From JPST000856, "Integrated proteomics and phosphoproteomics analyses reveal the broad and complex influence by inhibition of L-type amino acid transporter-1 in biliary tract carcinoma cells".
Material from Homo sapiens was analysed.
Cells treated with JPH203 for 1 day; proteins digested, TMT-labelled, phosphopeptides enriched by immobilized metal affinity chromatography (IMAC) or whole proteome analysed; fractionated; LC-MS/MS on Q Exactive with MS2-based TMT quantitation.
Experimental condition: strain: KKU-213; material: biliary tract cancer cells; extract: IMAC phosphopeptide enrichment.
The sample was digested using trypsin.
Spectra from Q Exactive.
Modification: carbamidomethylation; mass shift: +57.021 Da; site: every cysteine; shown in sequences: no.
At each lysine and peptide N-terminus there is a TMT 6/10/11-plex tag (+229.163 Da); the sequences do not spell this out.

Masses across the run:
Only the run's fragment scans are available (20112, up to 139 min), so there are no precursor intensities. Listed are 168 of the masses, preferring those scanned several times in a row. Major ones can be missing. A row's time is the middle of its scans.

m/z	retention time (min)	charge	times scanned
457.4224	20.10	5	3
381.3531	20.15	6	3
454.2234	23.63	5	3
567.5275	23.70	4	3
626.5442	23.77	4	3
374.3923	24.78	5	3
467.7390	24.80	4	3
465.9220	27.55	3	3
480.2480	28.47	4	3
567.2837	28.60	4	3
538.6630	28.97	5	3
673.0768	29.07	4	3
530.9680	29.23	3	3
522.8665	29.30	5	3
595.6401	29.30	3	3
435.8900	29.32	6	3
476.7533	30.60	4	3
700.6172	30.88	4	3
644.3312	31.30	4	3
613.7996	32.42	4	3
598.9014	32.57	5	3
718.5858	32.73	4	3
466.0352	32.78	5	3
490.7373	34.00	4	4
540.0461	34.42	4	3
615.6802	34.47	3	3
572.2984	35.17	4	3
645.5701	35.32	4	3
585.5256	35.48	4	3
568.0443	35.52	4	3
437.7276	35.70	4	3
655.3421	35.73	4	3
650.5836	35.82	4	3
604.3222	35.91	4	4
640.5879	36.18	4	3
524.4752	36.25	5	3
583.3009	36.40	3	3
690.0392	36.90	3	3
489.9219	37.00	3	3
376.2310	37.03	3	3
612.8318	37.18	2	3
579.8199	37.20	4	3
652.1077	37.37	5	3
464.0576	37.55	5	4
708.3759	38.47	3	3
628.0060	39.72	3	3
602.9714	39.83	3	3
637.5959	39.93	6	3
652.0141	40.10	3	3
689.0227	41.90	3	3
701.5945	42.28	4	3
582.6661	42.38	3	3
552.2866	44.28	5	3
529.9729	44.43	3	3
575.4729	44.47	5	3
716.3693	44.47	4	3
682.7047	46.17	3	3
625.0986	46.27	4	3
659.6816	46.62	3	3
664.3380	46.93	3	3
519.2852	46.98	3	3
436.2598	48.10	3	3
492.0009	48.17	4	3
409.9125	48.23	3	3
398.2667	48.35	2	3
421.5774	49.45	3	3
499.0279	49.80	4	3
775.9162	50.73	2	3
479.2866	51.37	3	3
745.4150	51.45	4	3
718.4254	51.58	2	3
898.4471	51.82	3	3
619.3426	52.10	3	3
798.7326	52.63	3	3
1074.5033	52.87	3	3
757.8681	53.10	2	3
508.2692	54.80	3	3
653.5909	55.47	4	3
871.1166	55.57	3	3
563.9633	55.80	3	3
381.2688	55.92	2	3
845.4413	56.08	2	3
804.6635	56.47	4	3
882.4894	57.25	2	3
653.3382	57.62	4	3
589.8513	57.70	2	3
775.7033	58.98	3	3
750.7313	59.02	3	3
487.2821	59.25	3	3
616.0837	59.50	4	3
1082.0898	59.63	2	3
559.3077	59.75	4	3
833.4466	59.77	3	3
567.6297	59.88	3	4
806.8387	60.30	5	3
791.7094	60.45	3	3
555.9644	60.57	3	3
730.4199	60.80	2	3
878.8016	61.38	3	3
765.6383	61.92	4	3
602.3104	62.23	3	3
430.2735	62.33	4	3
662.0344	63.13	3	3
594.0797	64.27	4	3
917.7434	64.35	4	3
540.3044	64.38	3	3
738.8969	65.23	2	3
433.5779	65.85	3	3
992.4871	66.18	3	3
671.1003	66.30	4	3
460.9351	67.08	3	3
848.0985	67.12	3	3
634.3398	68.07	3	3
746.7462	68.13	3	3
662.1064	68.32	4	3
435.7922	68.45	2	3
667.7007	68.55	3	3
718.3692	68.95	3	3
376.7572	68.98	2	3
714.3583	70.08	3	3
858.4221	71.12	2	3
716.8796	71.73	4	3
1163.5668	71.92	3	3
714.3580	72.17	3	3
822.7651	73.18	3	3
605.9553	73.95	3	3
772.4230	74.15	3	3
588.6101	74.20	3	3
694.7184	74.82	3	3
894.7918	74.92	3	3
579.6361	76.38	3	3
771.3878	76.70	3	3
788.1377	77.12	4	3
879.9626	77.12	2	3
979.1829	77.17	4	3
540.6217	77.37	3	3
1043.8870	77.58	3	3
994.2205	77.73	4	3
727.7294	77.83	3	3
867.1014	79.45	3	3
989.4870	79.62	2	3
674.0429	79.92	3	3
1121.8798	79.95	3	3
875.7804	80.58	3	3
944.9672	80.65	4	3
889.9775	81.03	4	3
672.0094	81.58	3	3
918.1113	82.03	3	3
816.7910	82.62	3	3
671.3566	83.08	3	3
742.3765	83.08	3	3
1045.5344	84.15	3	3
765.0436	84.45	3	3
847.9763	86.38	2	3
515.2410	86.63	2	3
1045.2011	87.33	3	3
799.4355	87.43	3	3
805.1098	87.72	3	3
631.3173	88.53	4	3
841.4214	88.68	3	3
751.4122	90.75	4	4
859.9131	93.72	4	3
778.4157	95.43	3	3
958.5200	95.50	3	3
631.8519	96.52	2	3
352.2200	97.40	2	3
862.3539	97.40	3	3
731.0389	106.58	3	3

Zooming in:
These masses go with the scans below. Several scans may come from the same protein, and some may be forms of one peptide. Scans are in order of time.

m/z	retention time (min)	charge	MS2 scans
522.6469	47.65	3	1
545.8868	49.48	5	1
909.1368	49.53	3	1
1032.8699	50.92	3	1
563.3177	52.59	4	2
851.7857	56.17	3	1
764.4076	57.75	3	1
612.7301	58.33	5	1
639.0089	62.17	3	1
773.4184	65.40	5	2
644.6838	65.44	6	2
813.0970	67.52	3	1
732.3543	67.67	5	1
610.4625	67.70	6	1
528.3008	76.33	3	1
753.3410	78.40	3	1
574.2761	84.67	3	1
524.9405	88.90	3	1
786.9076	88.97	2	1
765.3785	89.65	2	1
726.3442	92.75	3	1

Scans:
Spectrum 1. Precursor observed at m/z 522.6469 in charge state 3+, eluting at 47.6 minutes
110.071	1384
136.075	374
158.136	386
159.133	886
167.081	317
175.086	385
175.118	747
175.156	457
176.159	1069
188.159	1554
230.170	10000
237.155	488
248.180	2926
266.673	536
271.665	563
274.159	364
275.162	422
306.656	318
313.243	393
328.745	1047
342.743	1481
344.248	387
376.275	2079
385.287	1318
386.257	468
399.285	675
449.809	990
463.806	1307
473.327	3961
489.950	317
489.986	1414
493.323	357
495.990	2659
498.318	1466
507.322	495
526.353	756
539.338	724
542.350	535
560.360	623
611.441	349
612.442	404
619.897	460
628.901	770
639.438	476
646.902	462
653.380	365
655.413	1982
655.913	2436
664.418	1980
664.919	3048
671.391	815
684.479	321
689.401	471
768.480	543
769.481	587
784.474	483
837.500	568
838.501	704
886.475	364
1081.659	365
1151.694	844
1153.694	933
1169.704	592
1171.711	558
Annotation: y1 +K at 376.28, y2 +P at 473.33, b2 +PK at 684.48, b2²⁺ at 342.74, b3²⁺ +I at 399.29, b4²⁺ +E at 463.81, y3-H3PO4 at 542.35, y4-H3PO4 at 671.39, y5-H3PO4 at 784.47, b5-H3PO4²⁺ at 498.32, prec-H3PO4³⁺ at 489.99, intact tag at 230.17
Assignment: PKIES[+79.9663]PK
Posterior probability: 99%
Source protein: Heat shock protein 105 kDa (HSPH1, Q92598)

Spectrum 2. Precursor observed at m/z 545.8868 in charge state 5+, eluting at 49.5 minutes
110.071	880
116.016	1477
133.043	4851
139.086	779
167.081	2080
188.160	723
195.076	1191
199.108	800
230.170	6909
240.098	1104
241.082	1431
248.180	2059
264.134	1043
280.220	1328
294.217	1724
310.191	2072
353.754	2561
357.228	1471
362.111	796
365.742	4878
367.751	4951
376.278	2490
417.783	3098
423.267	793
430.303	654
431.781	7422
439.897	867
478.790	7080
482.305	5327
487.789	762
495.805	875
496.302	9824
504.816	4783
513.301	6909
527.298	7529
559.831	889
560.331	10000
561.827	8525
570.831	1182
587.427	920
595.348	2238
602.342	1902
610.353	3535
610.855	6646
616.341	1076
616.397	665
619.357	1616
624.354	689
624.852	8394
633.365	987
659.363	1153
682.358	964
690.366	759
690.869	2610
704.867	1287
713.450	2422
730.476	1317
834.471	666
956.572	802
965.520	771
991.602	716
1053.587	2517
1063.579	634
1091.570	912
Annotation: y1 +K at 376.28, y4 +PTR at 730.48, y4²⁺ at 365.74, y6 +PE at 956.57, y6²⁺ at 478.79, y9³⁺ +PPS[+79.9663] at 439.90, b1 +K at 587.43, b1²⁺ at 294.22, b2²⁺ +F at 367.75, b3²⁺ +Q at 431.78, b4 +E at 991.60, b4²⁺ at 496.30, b5²⁺ +Q at 560.33, b6²⁺ +E at 624.85, b7²⁺ +C at 704.87, y3-NH3 at 616.40, y4-NH3 at 713.45, y4-NH3²⁺ at 357.23, y7-H3PO4²⁺ at 513.30, y8-H3PO4²⁺ at 561.83, y9-H3PO4²⁺ at 610.35, y10-H3PO4²⁺ at 690.37, b3-NH3²⁺ at 423.27, b4-NH3²⁺ at 487.79, b6-NH3²⁺ at 616.34, internal PT at 199.11, internal PPS[+79.9663] at 362.11, immonium C(cam) at 133.04, intact tag at 230.17
Assignment: KFQEQECPPS[+79.9663]PEPTRK
Posterior probability: 99%
Source protein: Ras-related protein R-Ras2 (RRAS2, P62070)

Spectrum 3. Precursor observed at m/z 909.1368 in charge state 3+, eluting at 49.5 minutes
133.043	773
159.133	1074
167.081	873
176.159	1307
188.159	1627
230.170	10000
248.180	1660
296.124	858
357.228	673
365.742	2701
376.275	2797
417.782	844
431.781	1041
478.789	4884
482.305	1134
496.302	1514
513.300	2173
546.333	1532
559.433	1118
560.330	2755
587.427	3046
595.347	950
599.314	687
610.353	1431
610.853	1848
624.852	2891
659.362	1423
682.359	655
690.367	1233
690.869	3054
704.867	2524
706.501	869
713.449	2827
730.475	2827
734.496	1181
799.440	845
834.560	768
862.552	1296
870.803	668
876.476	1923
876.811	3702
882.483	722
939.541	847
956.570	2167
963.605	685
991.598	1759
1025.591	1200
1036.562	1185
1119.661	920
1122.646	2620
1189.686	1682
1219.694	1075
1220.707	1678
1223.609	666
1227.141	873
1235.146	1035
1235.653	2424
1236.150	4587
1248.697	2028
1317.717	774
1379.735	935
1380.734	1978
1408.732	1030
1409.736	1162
The same neutral mass as scan 2, in a different charge state and at about the same time. Shared peaks include scan 2's b5²⁺, b6²⁺, b7²⁺, y1, y4, y4²⁺, y6 and y6²⁺.
Annotation: y1 +K at 376.28, y4 +PTR at 730.48, y4²⁺ at 365.74, y6 +PE at 956.57, y6²⁺ at 478.79, b1 +K at 587.43, b2 +F at 734.50, b3 +Q at 862.55, b3²⁺ at 431.78, b4 +E at 991.60, b4²⁺ at 496.30, b5 +Q at 1119.66, b5²⁺ at 560.33, b6 +E at 1248.70, b6²⁺ at 624.85, b7 +C at 1408.73, b7²⁺ at 704.87, y4-NH3 at 713.45, y4-NH3²⁺ at 357.23, y6-NH3 at 939.54, y7-H3PO4 at 1025.59, y7-H3PO4²⁺ at 513.30, y8-H3PO4 at 1122.65, y9-H3PO4 at 1219.69, y9-H3PO4²⁺ at 610.35, y10-H3PO4 at 1379.74, y10-H3PO4²⁺ at 690.37, a1 at 559.43, a2 at 706.50, a3 at 834.56, a4 at 963.61, a6 at 1220.71, a7 at 1380.73, prec-H3PO4³⁺ at 876.48, immonium C(cam) at 133.04, intact tag at 230.17, y9-H3PO4²⁺ M+1 at 610.85, prec-H3PO4³⁺ M+1 at 876.81, b7 M+1 at 1409.74
Assignment: KFQEQECPPS[+79.9663]PEPTRK
Posterior probability: 99%
Source protein: Ras-related protein R-Ras2 (RRAS2, P62070)

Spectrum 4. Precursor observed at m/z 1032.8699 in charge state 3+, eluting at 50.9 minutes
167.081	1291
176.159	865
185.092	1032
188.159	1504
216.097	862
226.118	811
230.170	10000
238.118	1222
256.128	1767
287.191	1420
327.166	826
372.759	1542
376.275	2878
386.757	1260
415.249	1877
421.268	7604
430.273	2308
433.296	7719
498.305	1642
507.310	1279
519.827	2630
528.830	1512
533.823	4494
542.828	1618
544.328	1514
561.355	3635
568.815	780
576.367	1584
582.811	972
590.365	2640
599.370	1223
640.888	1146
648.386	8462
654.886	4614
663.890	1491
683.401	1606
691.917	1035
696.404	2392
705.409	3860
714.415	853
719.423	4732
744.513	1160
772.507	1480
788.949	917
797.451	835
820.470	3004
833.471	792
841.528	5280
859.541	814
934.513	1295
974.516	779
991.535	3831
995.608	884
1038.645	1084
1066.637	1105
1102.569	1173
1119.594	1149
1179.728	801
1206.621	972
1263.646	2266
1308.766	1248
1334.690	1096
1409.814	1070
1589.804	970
Annotation: y1 +K at 376.28, y2 +G at 433.30, y3 +Q at 561.36, y4 +S at 648.39, y5 +A at 719.42, y6 +T at 820.47, y7 +N at 934.51, y8 +G at 991.54, y9 +Q at 1119.59, y10 +S at 1206.62, y11 +G at 1263.65, y12 +A at 1334.69, y15 +PSA at 1589.80, b1 +G at 287.19, b2 +Q at 415.25, b3 +K at 772.51, b3²⁺ at 386.76, b7²⁺ at 582.81, y3-NH3 at 544.33, y8-NH3 at 974.52, y9-NH3 at 1102.57, b4-H3PO4 at 841.53, b4-H3PO4²⁺ at 421.27, b6-H3PO4 at 995.61, b6-H3PO4²⁺ at 498.31, b7-H3PO4 at 1066.64, b7-H3PO4²⁺ at 533.82, b8-H3PO4 at 1179.73, b8-H3PO4²⁺ at 590.37, b9-H3PO4 at 1308.77, b9-H3PO4²⁺ at 654.89, b10-H3PO4 at 1409.81, b10-H3PO4²⁺ at 705.41, b12-H3PO4²⁺ at 797.45, a3 at 744.51, internal PS-H2O at 167.08, internal PS at 185.09, internal SQ at 216.10, internal PGA at 226.12, internal PSA-H2O at 238.12, internal PSA at 256.13, internal PSAA at 327.17, intact tag at 230.17
Assignment: GQKS[+79.9663]PGALETPSAAGSQGNTASQGK
Posterior probability: 98%
Source protein: PALM2-AKAP2 fusion protein (PALM2AKAP2, Q9Y2D5)

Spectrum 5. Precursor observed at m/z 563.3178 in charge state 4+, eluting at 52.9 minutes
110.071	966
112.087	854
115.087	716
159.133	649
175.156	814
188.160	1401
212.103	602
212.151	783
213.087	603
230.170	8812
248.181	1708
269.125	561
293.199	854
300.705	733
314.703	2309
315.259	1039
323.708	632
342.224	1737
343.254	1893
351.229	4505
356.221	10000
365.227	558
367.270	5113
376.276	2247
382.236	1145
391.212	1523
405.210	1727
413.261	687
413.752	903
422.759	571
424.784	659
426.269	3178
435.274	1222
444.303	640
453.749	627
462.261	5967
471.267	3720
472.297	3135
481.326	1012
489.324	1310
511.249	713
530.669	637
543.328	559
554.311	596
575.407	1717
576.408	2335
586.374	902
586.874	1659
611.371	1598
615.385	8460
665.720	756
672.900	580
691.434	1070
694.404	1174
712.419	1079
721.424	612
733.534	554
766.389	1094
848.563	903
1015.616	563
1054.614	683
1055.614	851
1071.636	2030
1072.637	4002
Annotation: y1 +K at 376.28, y2 +K at 733.53, y2²⁺ at 367.27, y3 +D at 848.56, y3²⁺ at 424.78, y4²⁺ +I at 481.33, y6²⁺ +PN at 586.87, y7²⁺ +G at 615.39, y8²⁺ +N[+0.9840] at 672.90, y9²⁺ +P at 721.42, b1 +L at 343.25, b2 +E at 472.30, b3²⁺ +R at 314.70, b4²⁺ +T[+79.9663] at 405.21, b6²⁺ +PN[+0.9840] at 511.25, y9-H2O²⁺ at 712.42, b3-NH3 at 611.37, b4-H3PO4²⁺ at 356.22, b6-H3PO4²⁺ at 462.26, a1 at 315.26, a2 at 444.30, internal PN at 212.10, internal PN[+0.9840] at 213.09, internal GPN at 269.13, internal IDK at 586.37, immonium R-NH3 at 112.09, intact tag at 230.17
Assignment: LERT[+79.9663]PN[+0.9840]GPNIDKK
Posterior probability: 90%
Source protein: Heat shock protein 105 kDa (HSPH1, Q92598)

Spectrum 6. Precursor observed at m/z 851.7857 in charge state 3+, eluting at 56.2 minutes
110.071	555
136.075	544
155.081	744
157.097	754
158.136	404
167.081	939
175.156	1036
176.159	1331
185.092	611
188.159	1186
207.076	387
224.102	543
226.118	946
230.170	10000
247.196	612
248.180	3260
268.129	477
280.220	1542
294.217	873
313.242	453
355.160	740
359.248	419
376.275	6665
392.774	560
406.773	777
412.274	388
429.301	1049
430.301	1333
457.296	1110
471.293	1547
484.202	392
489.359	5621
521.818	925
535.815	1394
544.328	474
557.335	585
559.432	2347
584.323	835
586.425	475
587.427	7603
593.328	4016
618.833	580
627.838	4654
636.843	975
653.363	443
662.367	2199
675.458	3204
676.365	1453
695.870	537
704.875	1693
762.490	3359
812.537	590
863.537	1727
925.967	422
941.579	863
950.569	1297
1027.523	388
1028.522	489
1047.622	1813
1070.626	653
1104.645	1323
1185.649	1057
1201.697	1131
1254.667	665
Annotation: y1 +K at 376.28, y2 +L at 489.36, y4 +SV at 675.46, y5 +S at 762.49, y6 +T at 863.54, y7 +S at 950.57, y8 +P at 1047.62, y9 +G at 1104.65, y10 +P at 1201.70, b1 +K at 587.43, b1²⁺ at 294.22, b3 +PQ at 812.54, b3²⁺ at 406.77, b4 +E at 941.58, b4²⁺ at 471.29, b5 +E at 1070.63, b5²⁺ at 535.82, b6 +D at 1185.65, b6²⁺ at 593.33, y1-NH3 at 359.25, b6-H2O²⁺ at 584.32, b7-H3PO4 at 1254.67, b7-H3PO4²⁺ at 627.84, b8-H3PO4²⁺ at 676.37, b9-H3PO4²⁺ at 704.88, a1 at 559.43, internal PG at 155.08, internal PS-CO at 157.10, internal PS-H2O at 167.08, internal PS at 185.09, internal PQ at 226.12, internal PQE at 355.16, internal PQEE at 484.20, intact tag at 230.17
Assignment: KPQEEDS[+79.9663]PGPSTSSVLK
Posterior probability: 99%
Source protein: Selenoprotein S (SELENOS, Q9BQE4)

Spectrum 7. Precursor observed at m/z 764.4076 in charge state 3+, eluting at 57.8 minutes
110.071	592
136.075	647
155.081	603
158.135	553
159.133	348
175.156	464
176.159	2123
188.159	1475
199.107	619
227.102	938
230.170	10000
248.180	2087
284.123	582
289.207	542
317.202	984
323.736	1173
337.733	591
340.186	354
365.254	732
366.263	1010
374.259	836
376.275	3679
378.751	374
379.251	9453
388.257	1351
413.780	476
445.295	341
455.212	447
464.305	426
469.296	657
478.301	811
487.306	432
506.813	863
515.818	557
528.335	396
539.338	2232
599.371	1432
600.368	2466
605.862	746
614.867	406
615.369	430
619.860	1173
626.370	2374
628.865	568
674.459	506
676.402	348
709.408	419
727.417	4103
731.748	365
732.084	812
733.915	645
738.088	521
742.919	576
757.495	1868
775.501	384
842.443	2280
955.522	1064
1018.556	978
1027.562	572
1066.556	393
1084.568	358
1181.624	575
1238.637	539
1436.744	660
Annotation: y1 +K at 376.28, y2 +Y at 539.34, y3 +S at 626.37, y4 +T at 727.42, y5 +D at 842.44, y6 +L at 955.52, y7 +E at 1084.57, y8 +P at 1181.62, y9 +G at 1238.64, y11 +PT at 1436.74, b1 +S at 317.20, b2 +K at 674.46, b2²⁺ at 337.73, y4-H2O at 709.41, y7-H2O at 1066.56, b3-H3PO4 at 757.50, b3-H3PO4²⁺ at 379.25, b5-H3PO4²⁺ at 478.30, b6-H3PO4²⁺ at 506.81, b8-H3PO4²⁺ at 619.86, b9-H3PO4²⁺ at 676.40, b10-H3PO4²⁺ at 733.92, a1 at 289.21, prec-H3PO4³⁺ at 731.75, internal GP at 155.08, internal PT at 199.11, internal PE at 227.10, internal GPE at 284.12, internal PEL at 340.19, internal PELD at 455.21, immonium Y at 136.08, intact tag at 230.17, prec-H3PO4³⁺ M+1 at 732.08
Assignment: SKT[+79.9663]PTGPELDTSYK
Posterior probability: 90%
Next best: SKTPT[+79.9663]GPELDTSYK [5%]
Source protein: Nesprin-1 (SYNE1, Q8NF91)

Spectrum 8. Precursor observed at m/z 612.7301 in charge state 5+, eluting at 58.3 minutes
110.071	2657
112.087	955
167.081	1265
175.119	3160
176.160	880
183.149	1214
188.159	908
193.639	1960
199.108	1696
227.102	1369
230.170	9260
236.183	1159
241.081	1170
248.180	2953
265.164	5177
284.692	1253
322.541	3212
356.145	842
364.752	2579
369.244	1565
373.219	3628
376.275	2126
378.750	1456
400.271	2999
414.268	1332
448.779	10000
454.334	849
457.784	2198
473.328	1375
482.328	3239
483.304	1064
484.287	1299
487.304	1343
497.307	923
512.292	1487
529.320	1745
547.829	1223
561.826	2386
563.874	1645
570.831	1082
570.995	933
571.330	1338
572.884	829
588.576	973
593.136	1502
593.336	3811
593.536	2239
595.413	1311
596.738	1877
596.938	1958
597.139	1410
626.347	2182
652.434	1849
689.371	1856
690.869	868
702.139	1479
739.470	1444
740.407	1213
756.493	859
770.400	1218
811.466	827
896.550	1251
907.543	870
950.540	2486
Annotation: y1 +R at 175.12, y3 +PT at 373.22, y4 +R at 529.32, y4²⁺ at 265.16, y8²⁺ at 484.29, y12³⁺ at 571.00, y15³⁺ +PEE at 689.37, b1²⁺ +R at 193.64, b5 at 756.49, b5²⁺ at 378.75, b6²⁺ +A at 414.27, y4-NH3 at 512.29, y6-NH3 at 740.41, y8-NH3 at 950.54, b2-NH3 at 482.33, b3-NH3 at 595.41, b4-NH3 at 652.43, b5-NH3 at 739.47, b7-H3PO4 at 896.55, b7-H3PO4²⁺ at 448.78, b8-H3PO4²⁺ at 497.31, b9-H3PO4²⁺ at 561.83, b11-H3PO4²⁺ at 690.87, prec-H3PO4⁵⁺ at 593.14, internal PT at 199.11, internal PE at 227.10, internal PEE at 356.15, internal EK at 487.30, immonium R-NH3 at 112.09, intact tag at 230.17, y12³⁺ M+1 at 571.33, prec-H3PO4⁵⁺ M+1 at 593.34, prec-H3PO4⁵⁺ M+2 at 593.54
Assignment: RILGSAS[+79.9663]PEEEQEKPILDRPTR
Posterior probability: 99%
Source protein: SUZ RNA-binding domain-containing (SZRD1, Q7Z422)

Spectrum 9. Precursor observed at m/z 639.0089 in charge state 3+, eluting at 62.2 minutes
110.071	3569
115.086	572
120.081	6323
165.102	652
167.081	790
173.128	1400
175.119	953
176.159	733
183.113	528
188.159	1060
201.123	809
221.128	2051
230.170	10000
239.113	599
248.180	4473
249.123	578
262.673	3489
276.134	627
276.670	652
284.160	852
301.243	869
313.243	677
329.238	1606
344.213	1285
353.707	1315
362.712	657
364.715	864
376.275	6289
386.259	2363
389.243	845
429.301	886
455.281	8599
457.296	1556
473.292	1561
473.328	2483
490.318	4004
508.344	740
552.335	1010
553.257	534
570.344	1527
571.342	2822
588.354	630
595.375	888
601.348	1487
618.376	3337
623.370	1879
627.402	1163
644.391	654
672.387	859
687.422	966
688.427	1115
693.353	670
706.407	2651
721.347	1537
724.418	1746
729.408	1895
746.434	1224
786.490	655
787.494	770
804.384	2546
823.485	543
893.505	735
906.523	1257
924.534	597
Annotation: y1 +K at 376.28, y2 +N at 490.32, y3 +Q at 618.38, y4 +Q at 746.43, y5 +F at 893.51, b1 +V at 329.24, b2 +G at 386.26, b3 +S[+79.9663] at 553.26, b5 +PA at 721.35, y2-NH3 at 473.29, y3-NH3 at 601.35, y4-NH3 at 729.41, b3-H3PO4 at 455.28, b4-H3PO4 at 552.34, b5-H3PO4 at 623.37, b6-H3PO4 at 724.42, b6-H2O at 804.38, b7-H3PO4 at 823.49, b8-H3PO4 at 924.53, a1 at 301.24, a5 at 693.35, internal TV-CO at 173.13, internal TV-H2O at 183.11, internal TV at 201.12, internal TF-CO at 221.13, internal TF at 249.12, internal FQ at 276.13, immonium F at 120.08, intact tag at 230.17
Assignment: VGS[+79.9663]PATVTFQQNK
Posterior probability: 99%
Source protein: Nucleosome-remodeling factor subunit BPTF (BPTF, Q12830)

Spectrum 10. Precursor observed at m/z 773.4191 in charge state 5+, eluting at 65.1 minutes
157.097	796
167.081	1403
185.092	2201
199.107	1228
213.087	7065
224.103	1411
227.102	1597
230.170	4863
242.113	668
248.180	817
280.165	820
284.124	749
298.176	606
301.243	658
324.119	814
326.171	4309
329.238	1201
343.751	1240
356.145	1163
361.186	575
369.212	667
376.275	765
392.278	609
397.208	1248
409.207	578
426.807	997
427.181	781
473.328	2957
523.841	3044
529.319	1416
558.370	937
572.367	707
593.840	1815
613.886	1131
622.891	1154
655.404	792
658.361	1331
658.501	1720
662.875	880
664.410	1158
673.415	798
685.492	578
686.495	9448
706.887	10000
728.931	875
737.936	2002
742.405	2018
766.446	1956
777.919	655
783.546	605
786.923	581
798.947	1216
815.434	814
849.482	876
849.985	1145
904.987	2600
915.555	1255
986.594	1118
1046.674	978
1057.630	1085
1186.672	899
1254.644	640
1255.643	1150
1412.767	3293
Annotation: y1 +K at 376.28, y2 +P at 473.33, y6 at 915.56, y7 +A at 986.59, y8 +A at 1057.63, y8²⁺ at 529.32, y9 +E at 1186.67, y9²⁺ at 593.84, y10²⁺ +E at 658.36, y11 +P at 1412.77, y11²⁺ at 706.89, y12²⁺ +A at 742.41, y13²⁺ +L at 798.95, y15²⁺ +PD at 904.99, b1 +V at 329.24, b2 +K at 686.50, b2²⁺ at 343.75, b3 +P at 783.55, b3²⁺ at 392.28, b10²⁺ at 786.92, b11²⁺ +G at 815.43, b6-H3PO4 at 1046.67, b6-H3PO4²⁺ at 523.84, b7-H3PO4²⁺ at 572.37, b8-H3PO4²⁺ at 622.89, b8-H2O²⁺ at 662.88, b9-H3PO4²⁺ at 673.42, b10-H3PO4²⁺ at 737.94, b10-H2O²⁺ at 777.92, b11-H3PO4²⁺ at 766.45, a1 at 301.24, a2 at 658.50, internal PS-CO at 157.10, internal PS-H2O at 167.08, internal PS at 185.09, internal PT at 199.11, internal PD at 213.09, internal GPS-H2O at 224.10, internal PE at 227.10, internal GPS at 242.11, internal PSL-H2O at 280.17, internal EGP at 284.12, internal PSL at 298.18, internal PDL at 326.17, internal PEE at 356.15, internal PDLA at 397.21, internal APEE at 427.18, intact tag at 230.17
Assignment: VKPPPS[+79.9663]PTTEGPSLQPDLAPEEAAGTQRPK
Posterior probability: 99%
Source protein: PALM2-AKAP2 fusion protein (PALM2AKAP2, Q9Y2D5)

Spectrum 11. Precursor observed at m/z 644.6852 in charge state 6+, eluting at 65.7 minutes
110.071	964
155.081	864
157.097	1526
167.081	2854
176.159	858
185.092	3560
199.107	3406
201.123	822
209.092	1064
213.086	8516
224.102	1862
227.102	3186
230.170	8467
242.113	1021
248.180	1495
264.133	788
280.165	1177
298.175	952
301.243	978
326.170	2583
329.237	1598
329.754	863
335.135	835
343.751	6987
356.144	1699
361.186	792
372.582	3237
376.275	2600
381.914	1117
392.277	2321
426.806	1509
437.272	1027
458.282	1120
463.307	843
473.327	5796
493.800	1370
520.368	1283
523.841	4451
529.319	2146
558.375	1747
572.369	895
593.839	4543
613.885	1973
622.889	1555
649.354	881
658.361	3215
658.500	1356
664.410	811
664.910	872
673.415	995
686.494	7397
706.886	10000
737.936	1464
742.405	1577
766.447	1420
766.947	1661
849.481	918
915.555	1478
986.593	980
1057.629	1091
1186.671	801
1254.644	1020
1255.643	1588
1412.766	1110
Same neutral mass as scan 10, at another charge. Shared peaks include that scan's y8, y8²⁺, y9, y9²⁺, y10²⁺, y11, y11²⁺ and y12²⁺.
Annotation: y1 +K at 376.28, y2 +P at 473.33, y6 at 915.56, y6²⁺ at 458.28, y7 +A at 986.59, y7²⁺ at 493.80, y8 +A at 1057.63, y8²⁺ at 529.32, y9 +E at 1186.67, y9²⁺ at 593.84, y10²⁺ +E at 658.36, y11 +P at 1412.77, y11²⁺ at 706.89, y12²⁺ +A at 742.41, b1 +V at 329.24, b2 +K at 686.49, b2²⁺ at 343.75, b3²⁺ +P at 392.28, y10-H2O²⁺ at 649.35, b6-H3PO4²⁺ at 523.84, b7-H3PO4²⁺ at 572.37, b8-H3PO4²⁺ at 622.89, b9-H3PO4²⁺ at 673.42, b10-H3PO4²⁺ at 737.94, b11-H3PO4²⁺ at 766.45, a1 at 301.24, a2 at 658.50, internal GP at 155.08, internal PS-CO at 157.10, internal PS-H2O at 167.08, internal PS at 185.09, internal PT at 199.11, internal SL at 201.12, internal PE-H2O at 209.09, internal PD at 213.09, internal GPS-H2O at 224.10, internal PE at 227.10, internal GPS at 242.11, internal PSL-H2O at 280.17, internal PSL at 298.18, internal PDL at 326.17, internal PEE at 356.14, intact tag at 230.17, b11-H3PO4²⁺ M+1 at 766.95
Assignment: VKPPPS[+79.9663]PTTEGPSLQPDLAPEEAAGTQRPK
Posterior probability: 98%
Source protein: PALM2-AKAP2 fusion protein (PALM2AKAP2, Q9Y2D5)

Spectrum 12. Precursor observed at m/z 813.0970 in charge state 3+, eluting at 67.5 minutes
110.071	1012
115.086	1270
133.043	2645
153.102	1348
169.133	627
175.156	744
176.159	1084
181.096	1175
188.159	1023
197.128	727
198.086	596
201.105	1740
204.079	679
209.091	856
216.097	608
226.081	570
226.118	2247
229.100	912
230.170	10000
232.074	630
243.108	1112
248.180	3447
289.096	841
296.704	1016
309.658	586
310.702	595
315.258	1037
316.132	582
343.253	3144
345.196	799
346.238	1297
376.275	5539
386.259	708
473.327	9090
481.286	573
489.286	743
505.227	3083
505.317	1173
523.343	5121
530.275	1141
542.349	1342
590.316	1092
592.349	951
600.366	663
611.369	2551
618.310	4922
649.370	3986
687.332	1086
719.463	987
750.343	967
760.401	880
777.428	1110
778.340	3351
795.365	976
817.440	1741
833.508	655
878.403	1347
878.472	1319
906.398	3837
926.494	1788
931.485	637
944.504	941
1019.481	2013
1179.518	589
Annotation: y1 +K at 376.28, y2 +E at 505.32, y3 +S at 592.35, y4 +G at 649.37, y5 +Q at 777.43, y6 +T at 878.47, b1 +L at 343.25, b5 at 817.44, b6 +N at 931.49, y5-NH3 at 760.40, b3-H3PO4 at 523.34, b5-H3PO4 at 719.46, b6-H3PO4 at 833.51, a1 at 315.26, intact tag at 230.17
Assignment: LPT[+79.9663]PVNQATLSQTQGSEK
Posterior probability: 99%
Source protein: Transcriptional regulator Kaiso (ZBTB33, Q86T24)

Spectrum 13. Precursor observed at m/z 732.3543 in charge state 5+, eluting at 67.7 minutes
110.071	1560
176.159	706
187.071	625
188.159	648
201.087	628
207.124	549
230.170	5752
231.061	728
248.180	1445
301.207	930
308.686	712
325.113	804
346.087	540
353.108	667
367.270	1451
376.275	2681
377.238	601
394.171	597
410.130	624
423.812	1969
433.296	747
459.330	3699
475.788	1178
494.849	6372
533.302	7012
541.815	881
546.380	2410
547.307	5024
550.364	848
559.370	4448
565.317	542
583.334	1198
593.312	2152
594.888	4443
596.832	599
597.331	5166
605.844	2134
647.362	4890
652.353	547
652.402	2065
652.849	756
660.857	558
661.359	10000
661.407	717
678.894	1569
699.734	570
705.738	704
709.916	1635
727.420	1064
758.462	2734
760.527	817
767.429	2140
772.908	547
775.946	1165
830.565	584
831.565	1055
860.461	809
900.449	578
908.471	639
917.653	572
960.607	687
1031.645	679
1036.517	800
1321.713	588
Annotation: y1 +K at 376.28, y2²⁺ +K at 367.27, y3²⁺ +L at 423.81, y4 +A at 917.65, y4²⁺ at 459.33, y5²⁺ +A at 494.85, y6²⁺ +E at 559.37, y7²⁺ +A at 594.89, y8²⁺ +D at 652.40, y9²⁺ +D at 709.92, y10²⁺ +D at 767.43, y12²⁺ +GE at 860.46, b1 +F at 377.24, b3 +TD at 593.31, b4²⁺ +K at 475.79, b5²⁺ +D at 533.30, b6²⁺ +Q at 597.33, b7 +Q at 1321.71, b7²⁺ at 661.36, y6-H2O²⁺ at 550.36, b7-H2O²⁺ at 652.35, b7-NH3²⁺ at 652.85, b10-H3PO4²⁺ at 772.91, a3 at 565.32, internal EG at 187.07, internal AE at 201.09, internal DD at 231.06, internal DDD at 346.09, intact tag at 230.17
Assignment: FTDKDQQPS[+79.9663]GS[+79.9663]EGEDDDAEAALKK
Posterior probability: 99%
Source protein: THUMP domain-containing protein 1 (THUMPD1, Q9NXG2)

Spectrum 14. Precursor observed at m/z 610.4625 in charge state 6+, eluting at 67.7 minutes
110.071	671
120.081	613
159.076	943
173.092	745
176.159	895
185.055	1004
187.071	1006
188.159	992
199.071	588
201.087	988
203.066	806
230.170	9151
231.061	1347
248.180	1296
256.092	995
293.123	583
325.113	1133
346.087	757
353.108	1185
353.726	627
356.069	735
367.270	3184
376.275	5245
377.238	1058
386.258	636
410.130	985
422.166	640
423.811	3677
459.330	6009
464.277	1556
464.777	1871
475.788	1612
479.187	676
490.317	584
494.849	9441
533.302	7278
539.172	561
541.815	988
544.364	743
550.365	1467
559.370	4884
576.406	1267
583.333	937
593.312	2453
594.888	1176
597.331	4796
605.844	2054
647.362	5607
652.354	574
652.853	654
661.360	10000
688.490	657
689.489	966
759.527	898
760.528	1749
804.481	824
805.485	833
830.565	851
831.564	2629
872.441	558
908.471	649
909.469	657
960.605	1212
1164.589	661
The same neutral mass as scan 13, at another charge and at about the same time. The peaks in common include scan 13's b7²⁺, y1, y2²⁺, y3²⁺, y4²⁺, y5²⁺, y6²⁺ and y7²⁺.
Annotation: y1 +K at 376.28, y2²⁺ +K at 367.27, y3²⁺ +L at 423.81, y4²⁺ +A at 459.33, y5²⁺ +A at 494.85, y6²⁺ +E at 559.37, y7²⁺ +A at 594.89, b1 +F at 377.24, b3 +TD at 593.31, b4²⁺ +K at 475.79, b5²⁺ +D at 533.30, b6²⁺ +Q at 597.33, b7²⁺ +Q at 661.36, y6-H2O²⁺ at 550.37, b7-H2O²⁺ at 652.35, b7-NH3²⁺ at 652.85, internal EG-CO at 159.08, internal AE-CO at 173.09, internal EG at 187.07, internal AE at 201.09, internal DD-CO at 203.07, internal DD at 231.06, internal DDD at 346.09, immonium F at 120.08, intact tag at 230.17
Assignment: FTDKDQQPS[+79.9663]GS[+79.9663]EGEDDDAEAALKK
Posterior probability: 99%
Source protein: THUMP domain-containing protein 1 (THUMPD1, Q9NXG2)

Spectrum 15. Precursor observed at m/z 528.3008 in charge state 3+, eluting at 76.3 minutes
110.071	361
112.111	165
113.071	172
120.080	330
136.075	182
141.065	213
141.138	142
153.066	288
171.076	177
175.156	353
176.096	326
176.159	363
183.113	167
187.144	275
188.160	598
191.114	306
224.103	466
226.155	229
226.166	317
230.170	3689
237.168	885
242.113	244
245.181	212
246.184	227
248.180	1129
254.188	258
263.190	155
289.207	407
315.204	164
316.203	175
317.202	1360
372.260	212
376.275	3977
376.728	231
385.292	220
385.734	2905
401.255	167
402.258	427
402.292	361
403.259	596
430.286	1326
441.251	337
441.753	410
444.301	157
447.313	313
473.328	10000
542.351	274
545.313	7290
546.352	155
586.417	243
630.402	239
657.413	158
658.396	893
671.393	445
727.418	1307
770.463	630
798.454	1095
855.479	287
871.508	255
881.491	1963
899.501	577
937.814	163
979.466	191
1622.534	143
Annotation: y1 +K at 376.28, y2 +P at 473.33, y2²⁺ at 237.17, y3 +I at 586.42, b1 +S at 317.20, b2 +I at 430.29, b3 +D at 545.31, b4 +I at 658.40, b5-H3PO4 at 727.42, b6-H3PO4 at 798.45, b7-H3PO4 at 899.50, b7-H2O at 979.47, a1 at 289.21, a2 at 402.29, a4 at 630.40, intact tag at 230.17
Assignment: SIDIS[+79.9663]ATIPK
Posterior probability: 95%
Source protein: Condensin complex subunit 2 (NCAPH, Q15003)

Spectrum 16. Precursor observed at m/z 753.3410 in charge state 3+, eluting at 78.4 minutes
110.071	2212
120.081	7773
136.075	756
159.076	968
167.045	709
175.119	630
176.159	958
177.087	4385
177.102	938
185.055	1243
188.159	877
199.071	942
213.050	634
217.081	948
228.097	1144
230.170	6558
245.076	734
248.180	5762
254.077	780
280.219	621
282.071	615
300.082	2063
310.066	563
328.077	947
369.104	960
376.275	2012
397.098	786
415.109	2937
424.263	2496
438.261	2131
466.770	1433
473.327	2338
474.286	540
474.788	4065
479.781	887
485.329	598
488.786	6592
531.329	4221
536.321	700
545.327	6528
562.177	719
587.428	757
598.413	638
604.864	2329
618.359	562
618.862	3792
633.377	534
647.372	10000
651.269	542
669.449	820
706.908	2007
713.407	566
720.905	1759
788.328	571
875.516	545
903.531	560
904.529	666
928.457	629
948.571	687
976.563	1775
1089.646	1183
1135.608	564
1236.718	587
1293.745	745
Annotation: y2 +SA at 177.09, b1 +K at 587.43, b3 +CQ at 875.52, b3²⁺ at 438.26, b4 +T at 976.56, b4²⁺ at 488.79, b5 +L at 1089.65, b5²⁺ at 545.33, b6 +F at 1236.72, b6²⁺ at 618.86, b7 +G at 1293.75, b7²⁺ at 647.37, b8²⁺ +F at 720.91, y2-H2O at 159.08, b4-H2O²⁺ at 479.78, b5-H2O²⁺ at 536.32, a4 at 948.57, internal ES-H2O at 199.07, internal ES at 217.08, internal DE at 245.08, immonium F at 120.08, intact tag at 230.17
Assignment: KCQTLFGFDS[+79.9663]DDESA
Posterior probability: 95%
Source protein: Zinc finger protein 654 (ZNF654, Q8IZM8)

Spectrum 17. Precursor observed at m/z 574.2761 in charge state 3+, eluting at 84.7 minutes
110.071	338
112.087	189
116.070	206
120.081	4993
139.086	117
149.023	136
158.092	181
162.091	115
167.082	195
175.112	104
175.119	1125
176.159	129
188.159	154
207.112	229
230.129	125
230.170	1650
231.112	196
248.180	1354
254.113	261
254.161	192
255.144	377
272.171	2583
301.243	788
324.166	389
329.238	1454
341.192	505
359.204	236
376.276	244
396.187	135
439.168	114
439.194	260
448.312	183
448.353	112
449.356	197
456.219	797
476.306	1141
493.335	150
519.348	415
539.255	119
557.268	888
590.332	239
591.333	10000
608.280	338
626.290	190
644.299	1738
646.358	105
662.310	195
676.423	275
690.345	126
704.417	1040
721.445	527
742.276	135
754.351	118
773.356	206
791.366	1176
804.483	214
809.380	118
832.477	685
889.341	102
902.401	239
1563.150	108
Annotation: y1 +R at 175.12, y2 +P at 272.17, y3 +S[+79.9663] at 439.17, y6 +STD at 742.28, y7 +F at 889.34, b1 +V at 329.24, b2 +F at 476.31, b3 +D at 591.33, b4 +L at 704.42, b5 +Q at 832.48, y1-NH3 at 158.09, y2-H2O at 254.16, y2-NH3 at 255.14, y3-H3PO4 at 341.19, y4-H3PO4 at 456.22, y5-H3PO4 at 557.27, y6-H3PO4 at 644.30, y7-H3PO4 at 791.37, y7-H3PO4²⁺ at 396.19, a1 at 301.24, a2 at 448.31, a4 at 676.42, a5 at 804.48, immonium R-NH3 at 112.09, immonium F at 120.08, intact tag at 230.17
Assignment: VFDLQFSTDS[+79.9663]PR
Posterior probability: 99%
Source protein: Condensin complex subunit 2 (NCAPH, Q15003)

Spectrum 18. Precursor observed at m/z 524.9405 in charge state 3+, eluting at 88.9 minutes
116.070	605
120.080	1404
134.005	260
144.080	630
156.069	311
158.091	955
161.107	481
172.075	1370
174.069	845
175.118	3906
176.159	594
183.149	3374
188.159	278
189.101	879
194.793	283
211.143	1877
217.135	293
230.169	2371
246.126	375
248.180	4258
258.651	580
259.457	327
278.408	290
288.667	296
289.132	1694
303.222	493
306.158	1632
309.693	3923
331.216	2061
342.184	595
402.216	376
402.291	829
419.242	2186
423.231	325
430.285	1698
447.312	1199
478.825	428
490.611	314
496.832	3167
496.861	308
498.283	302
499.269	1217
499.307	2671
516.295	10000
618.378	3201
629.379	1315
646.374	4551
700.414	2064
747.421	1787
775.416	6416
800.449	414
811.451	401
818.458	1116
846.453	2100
Annotation: y1 +R at 175.12, y2 +M at 306.16, y3 +I at 419.24, y4 +P at 516.30, y4²⁺ at 258.65, y5 +L at 629.38, y6 +A at 700.41, b1 +T at 331.22, b2 +V at 430.29, y1-NH3 at 158.09, y2-NH3 at 289.13, y3-NH3 at 402.22, y4-H2O at 498.28, y4-NH3 at 499.27, y7-H2O at 811.45, b3-H3PO4 at 499.31, b4-H3PO4 at 646.37, b5-H3PO4 at 775.42, b6-H3PO4 at 846.45, a1 at 303.22, a2 at 402.29, internal LP-CO at 183.15, internal LP at 211.14, internal PIM at 342.18, immonium F at 120.08, intact tag at 230.17
Assignment: TVS[+79.9663]FEALPIMR
Posterior probability: 99%
Source protein: Serine/threonine-protein phosphatase 6 regulatory ankyrin repeat subunit A (ANKRD28, O15084)

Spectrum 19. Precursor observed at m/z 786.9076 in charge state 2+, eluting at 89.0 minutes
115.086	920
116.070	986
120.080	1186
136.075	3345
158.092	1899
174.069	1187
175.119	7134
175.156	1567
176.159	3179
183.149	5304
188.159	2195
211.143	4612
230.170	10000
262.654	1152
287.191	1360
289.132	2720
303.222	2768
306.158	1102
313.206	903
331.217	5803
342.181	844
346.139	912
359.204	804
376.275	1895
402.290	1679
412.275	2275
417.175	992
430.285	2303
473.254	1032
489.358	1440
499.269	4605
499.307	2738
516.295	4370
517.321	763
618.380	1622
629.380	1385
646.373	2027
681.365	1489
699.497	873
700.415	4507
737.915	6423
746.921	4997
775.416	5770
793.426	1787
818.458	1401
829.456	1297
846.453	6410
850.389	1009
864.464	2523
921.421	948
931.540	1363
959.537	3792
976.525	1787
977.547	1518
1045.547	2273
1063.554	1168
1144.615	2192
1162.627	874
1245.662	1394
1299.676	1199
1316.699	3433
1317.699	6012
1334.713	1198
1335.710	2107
The same neutral mass as scan 18, at another charge and at about the same time. Shared peaks include scan 18's b1, b2, y1, y2, y4, y5 and y6.
Annotation: y1 +R at 175.12, y2 +M at 306.16, y4 +PI at 516.30, y5 +L at 629.38, y6 +A at 700.42, y7 +E at 829.46, y8 +F at 976.53, b1 +T at 331.22, b2 +V at 430.29, y1-NH3 at 158.09, y2-NH3 at 289.13, y4-NH3 at 499.27, y9-H3PO4 at 1045.55, y10-H3PO4 at 1144.62, b2-H2O at 412.28, b3-H3PO4 at 499.31, b4-H3PO4 at 646.37, b5-H3PO4 at 775.42, b6-H3PO4 at 846.45, b7-H3PO4 at 959.54, a1 at 303.22, a2 at 402.29, prec-H3PO4²⁺ at 737.92, internal LP-CO at 183.15, internal LP at 211.14, internal PIM at 342.18, immonium F at 120.08, intact tag at 230.17
Assignment: TVS[+79.9663]FEALPIMR
Posterior probability: 99%
Source protein: Serine/threonine-protein phosphatase 6 regulatory ankyrin repeat subunit A (ANKRD28, O15084)

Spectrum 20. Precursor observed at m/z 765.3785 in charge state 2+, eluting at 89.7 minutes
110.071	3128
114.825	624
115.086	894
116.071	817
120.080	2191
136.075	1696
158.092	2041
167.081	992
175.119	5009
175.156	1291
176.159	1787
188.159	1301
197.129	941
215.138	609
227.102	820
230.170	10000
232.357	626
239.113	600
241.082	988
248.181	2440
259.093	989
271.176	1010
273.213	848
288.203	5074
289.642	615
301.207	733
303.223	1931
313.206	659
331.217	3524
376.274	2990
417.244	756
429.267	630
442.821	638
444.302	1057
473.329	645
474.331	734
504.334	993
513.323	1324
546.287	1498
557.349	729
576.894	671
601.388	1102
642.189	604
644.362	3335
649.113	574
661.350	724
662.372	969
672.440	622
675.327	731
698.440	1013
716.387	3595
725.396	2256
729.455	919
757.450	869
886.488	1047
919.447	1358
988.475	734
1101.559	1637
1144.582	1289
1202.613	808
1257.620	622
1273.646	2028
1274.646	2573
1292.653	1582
Annotation: y1 +R at 175.12, y2 +I at 288.20, y3 +E at 417.24, y4 +E at 546.29, y5 +E at 675.33, y7 +MI at 919.45, b1 +T at 331.22, b2 +L at 444.30, y1-NH3 at 158.09, y2-NH3 at 271.18, y8-H3PO4 at 988.48, y9-H3PO4 at 1101.56, b3-H3PO4 at 513.32, b4-H3PO4 at 644.36, b5-H3PO4 at 757.45, b6-H3PO4 at 886.49, b8-H3PO4 at 1144.58, a1 at 303.22, prec-H3PO4²⁺ at 716.39, intact tag at 230.17
Assignment: TLS[+79.9663]MIEEEIR
Posterior probability: 99%
Source protein: PALM2-AKAP2 fusion protein (PALM2AKAP2, Q9Y2D5)

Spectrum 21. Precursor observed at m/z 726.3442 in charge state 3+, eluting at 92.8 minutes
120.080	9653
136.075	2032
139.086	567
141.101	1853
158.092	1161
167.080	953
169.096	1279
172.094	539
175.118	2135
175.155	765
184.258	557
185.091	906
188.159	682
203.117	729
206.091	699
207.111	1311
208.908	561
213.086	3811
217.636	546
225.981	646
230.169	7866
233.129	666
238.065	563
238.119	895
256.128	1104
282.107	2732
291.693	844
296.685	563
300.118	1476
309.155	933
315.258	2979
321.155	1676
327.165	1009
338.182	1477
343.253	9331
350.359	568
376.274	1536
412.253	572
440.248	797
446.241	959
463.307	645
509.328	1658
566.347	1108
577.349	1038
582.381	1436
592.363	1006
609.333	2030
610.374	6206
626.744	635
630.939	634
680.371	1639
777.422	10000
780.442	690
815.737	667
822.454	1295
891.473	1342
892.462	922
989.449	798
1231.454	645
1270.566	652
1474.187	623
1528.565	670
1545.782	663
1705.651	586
Annotation: y1 +R at 175.12, y2 +Y at 338.18, y5 +SAL at 609.33, y6 +A at 680.37, y7 +P at 777.42, b1 +I at 343.25, y1-NH3 at 158.09, y2-NH3 at 321.16, b3-H2O at 509.33, b4-H3PO4 at 610.37, b6-H3PO4 at 822.45, b7-H2O at 989.45, a1 at 315.26, internal PA-CO at 141.10, internal PS-H2O at 167.08, internal PA at 169.10, internal PS at 185.09, internal PD at 213.09, internal PAS-H2O at 238.12, internal PAS at 256.13, internal PDS-H2O at 282.11, internal PDS at 300.12, internal PASA at 327.17, internal PASAL at 440.25, immonium F at 120.08, immonium Y at 136.08, intact tag at 230.17
Assignment: IPST[+79.9663]PDSFMDPASALYR
Posterior probability: 50%
Next best: IPS[+79.9663]TPDSFMDPASALYR [45%]
Source protein: Proteasome subunit beta type-4 (PSMB4, P28070)

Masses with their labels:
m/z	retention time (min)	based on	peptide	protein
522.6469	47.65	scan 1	PKIES[+79.9663]PK	HSPH1
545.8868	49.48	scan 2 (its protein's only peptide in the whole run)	KFQEQECPPS[+79.9663]PEPTRK	RRAS2 (rests on one peptide)
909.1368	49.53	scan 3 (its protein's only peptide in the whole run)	KFQEQECPPS[+79.9663]PEPTRK	RRAS2 (rests on one peptide)
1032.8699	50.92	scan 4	GQKS[+79.9663]PGALETPSAAGSQGNTASQGK	PALM2AKAP2
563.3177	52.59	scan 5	LERT[+79.9663]PN[+0.9840]GPNIDKK	HSPH1
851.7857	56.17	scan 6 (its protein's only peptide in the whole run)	KPQEEDS[+79.9663]PGPSTSSVLK	SELENOS (rests on one peptide)
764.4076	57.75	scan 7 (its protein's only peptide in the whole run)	SKT[+79.9663]PTGPELDTSYK (site uncertain)	SYNE1 (rests on one peptide)
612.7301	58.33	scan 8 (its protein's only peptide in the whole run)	RILGSAS[+79.9663]PEEEQEKPILDRPTR	SZRD1 (rests on one peptide)
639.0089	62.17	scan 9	VGS[+79.9663]PATVTFQQNK	BPTF
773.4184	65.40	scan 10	VKPPPS[+79.9663]PTTEGPSLQPDLAPEEAAGTQRPK	PALM2AKAP2
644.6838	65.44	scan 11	VKPPPS[+79.9663]PTTEGPSLQPDLAPEEAAGTQRPK	PALM2AKAP2
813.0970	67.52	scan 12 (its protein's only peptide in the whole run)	LPT[+79.9663]PVNQATLSQTQGSEK	ZBTB33 (rests on one peptide)
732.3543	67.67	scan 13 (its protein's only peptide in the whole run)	FTDKDQQPS[+79.9663]GS[+79.9663]EGEDDDAEAALKK	THUMPD1 (rests on one peptide)
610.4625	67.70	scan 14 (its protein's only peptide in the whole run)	FTDKDQQPS[+79.9663]GS[+79.9663]EGEDDDAEAALKK	THUMPD1 (rests on one peptide)
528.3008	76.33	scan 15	SIDIS[+79.9663]ATIPK	NCAPH
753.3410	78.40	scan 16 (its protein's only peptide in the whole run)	KCQTLFGFDS[+79.9663]DDESA	ZNF654 (rests on one peptide)
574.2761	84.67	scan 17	VFDLQFSTDS[+79.9663]PR	NCAPH
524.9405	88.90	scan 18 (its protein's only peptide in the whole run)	TVS[+79.9663]FEALPIMR	ANKRD28 (rests on one peptide)
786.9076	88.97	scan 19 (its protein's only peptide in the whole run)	TVS[+79.9663]FEALPIMR	ANKRD28 (rests on one peptide)
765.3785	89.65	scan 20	TLS[+79.9663]MIEEEIR	PALM2AKAP2
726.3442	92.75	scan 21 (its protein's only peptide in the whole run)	IPST[+79.9663]PDSFMDPASALYR (site uncertain)	PSMB4 (rests on one peptide)

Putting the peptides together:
- Scans 1 and 5: 2 peptides of Heat shock protein 105 kDa (HSPH1, Q92598). These scans cover residues 805-824 of its 858 residues.
- Scans 4, 10, 11 and 20: 3 peptides of PALM2-AKAP2 fusion protein (PALM2AKAP2, Q9Y2D5). These scans cover residues 621-645, 949-958 and 1004-1033 of its 1103 residues.
- Scans 15 and 17: 2 peptides of Condensin complex subunit 2 (NCAPH, Q15003). These scans cover residues 72-83 and 92-101 of its 741 residues.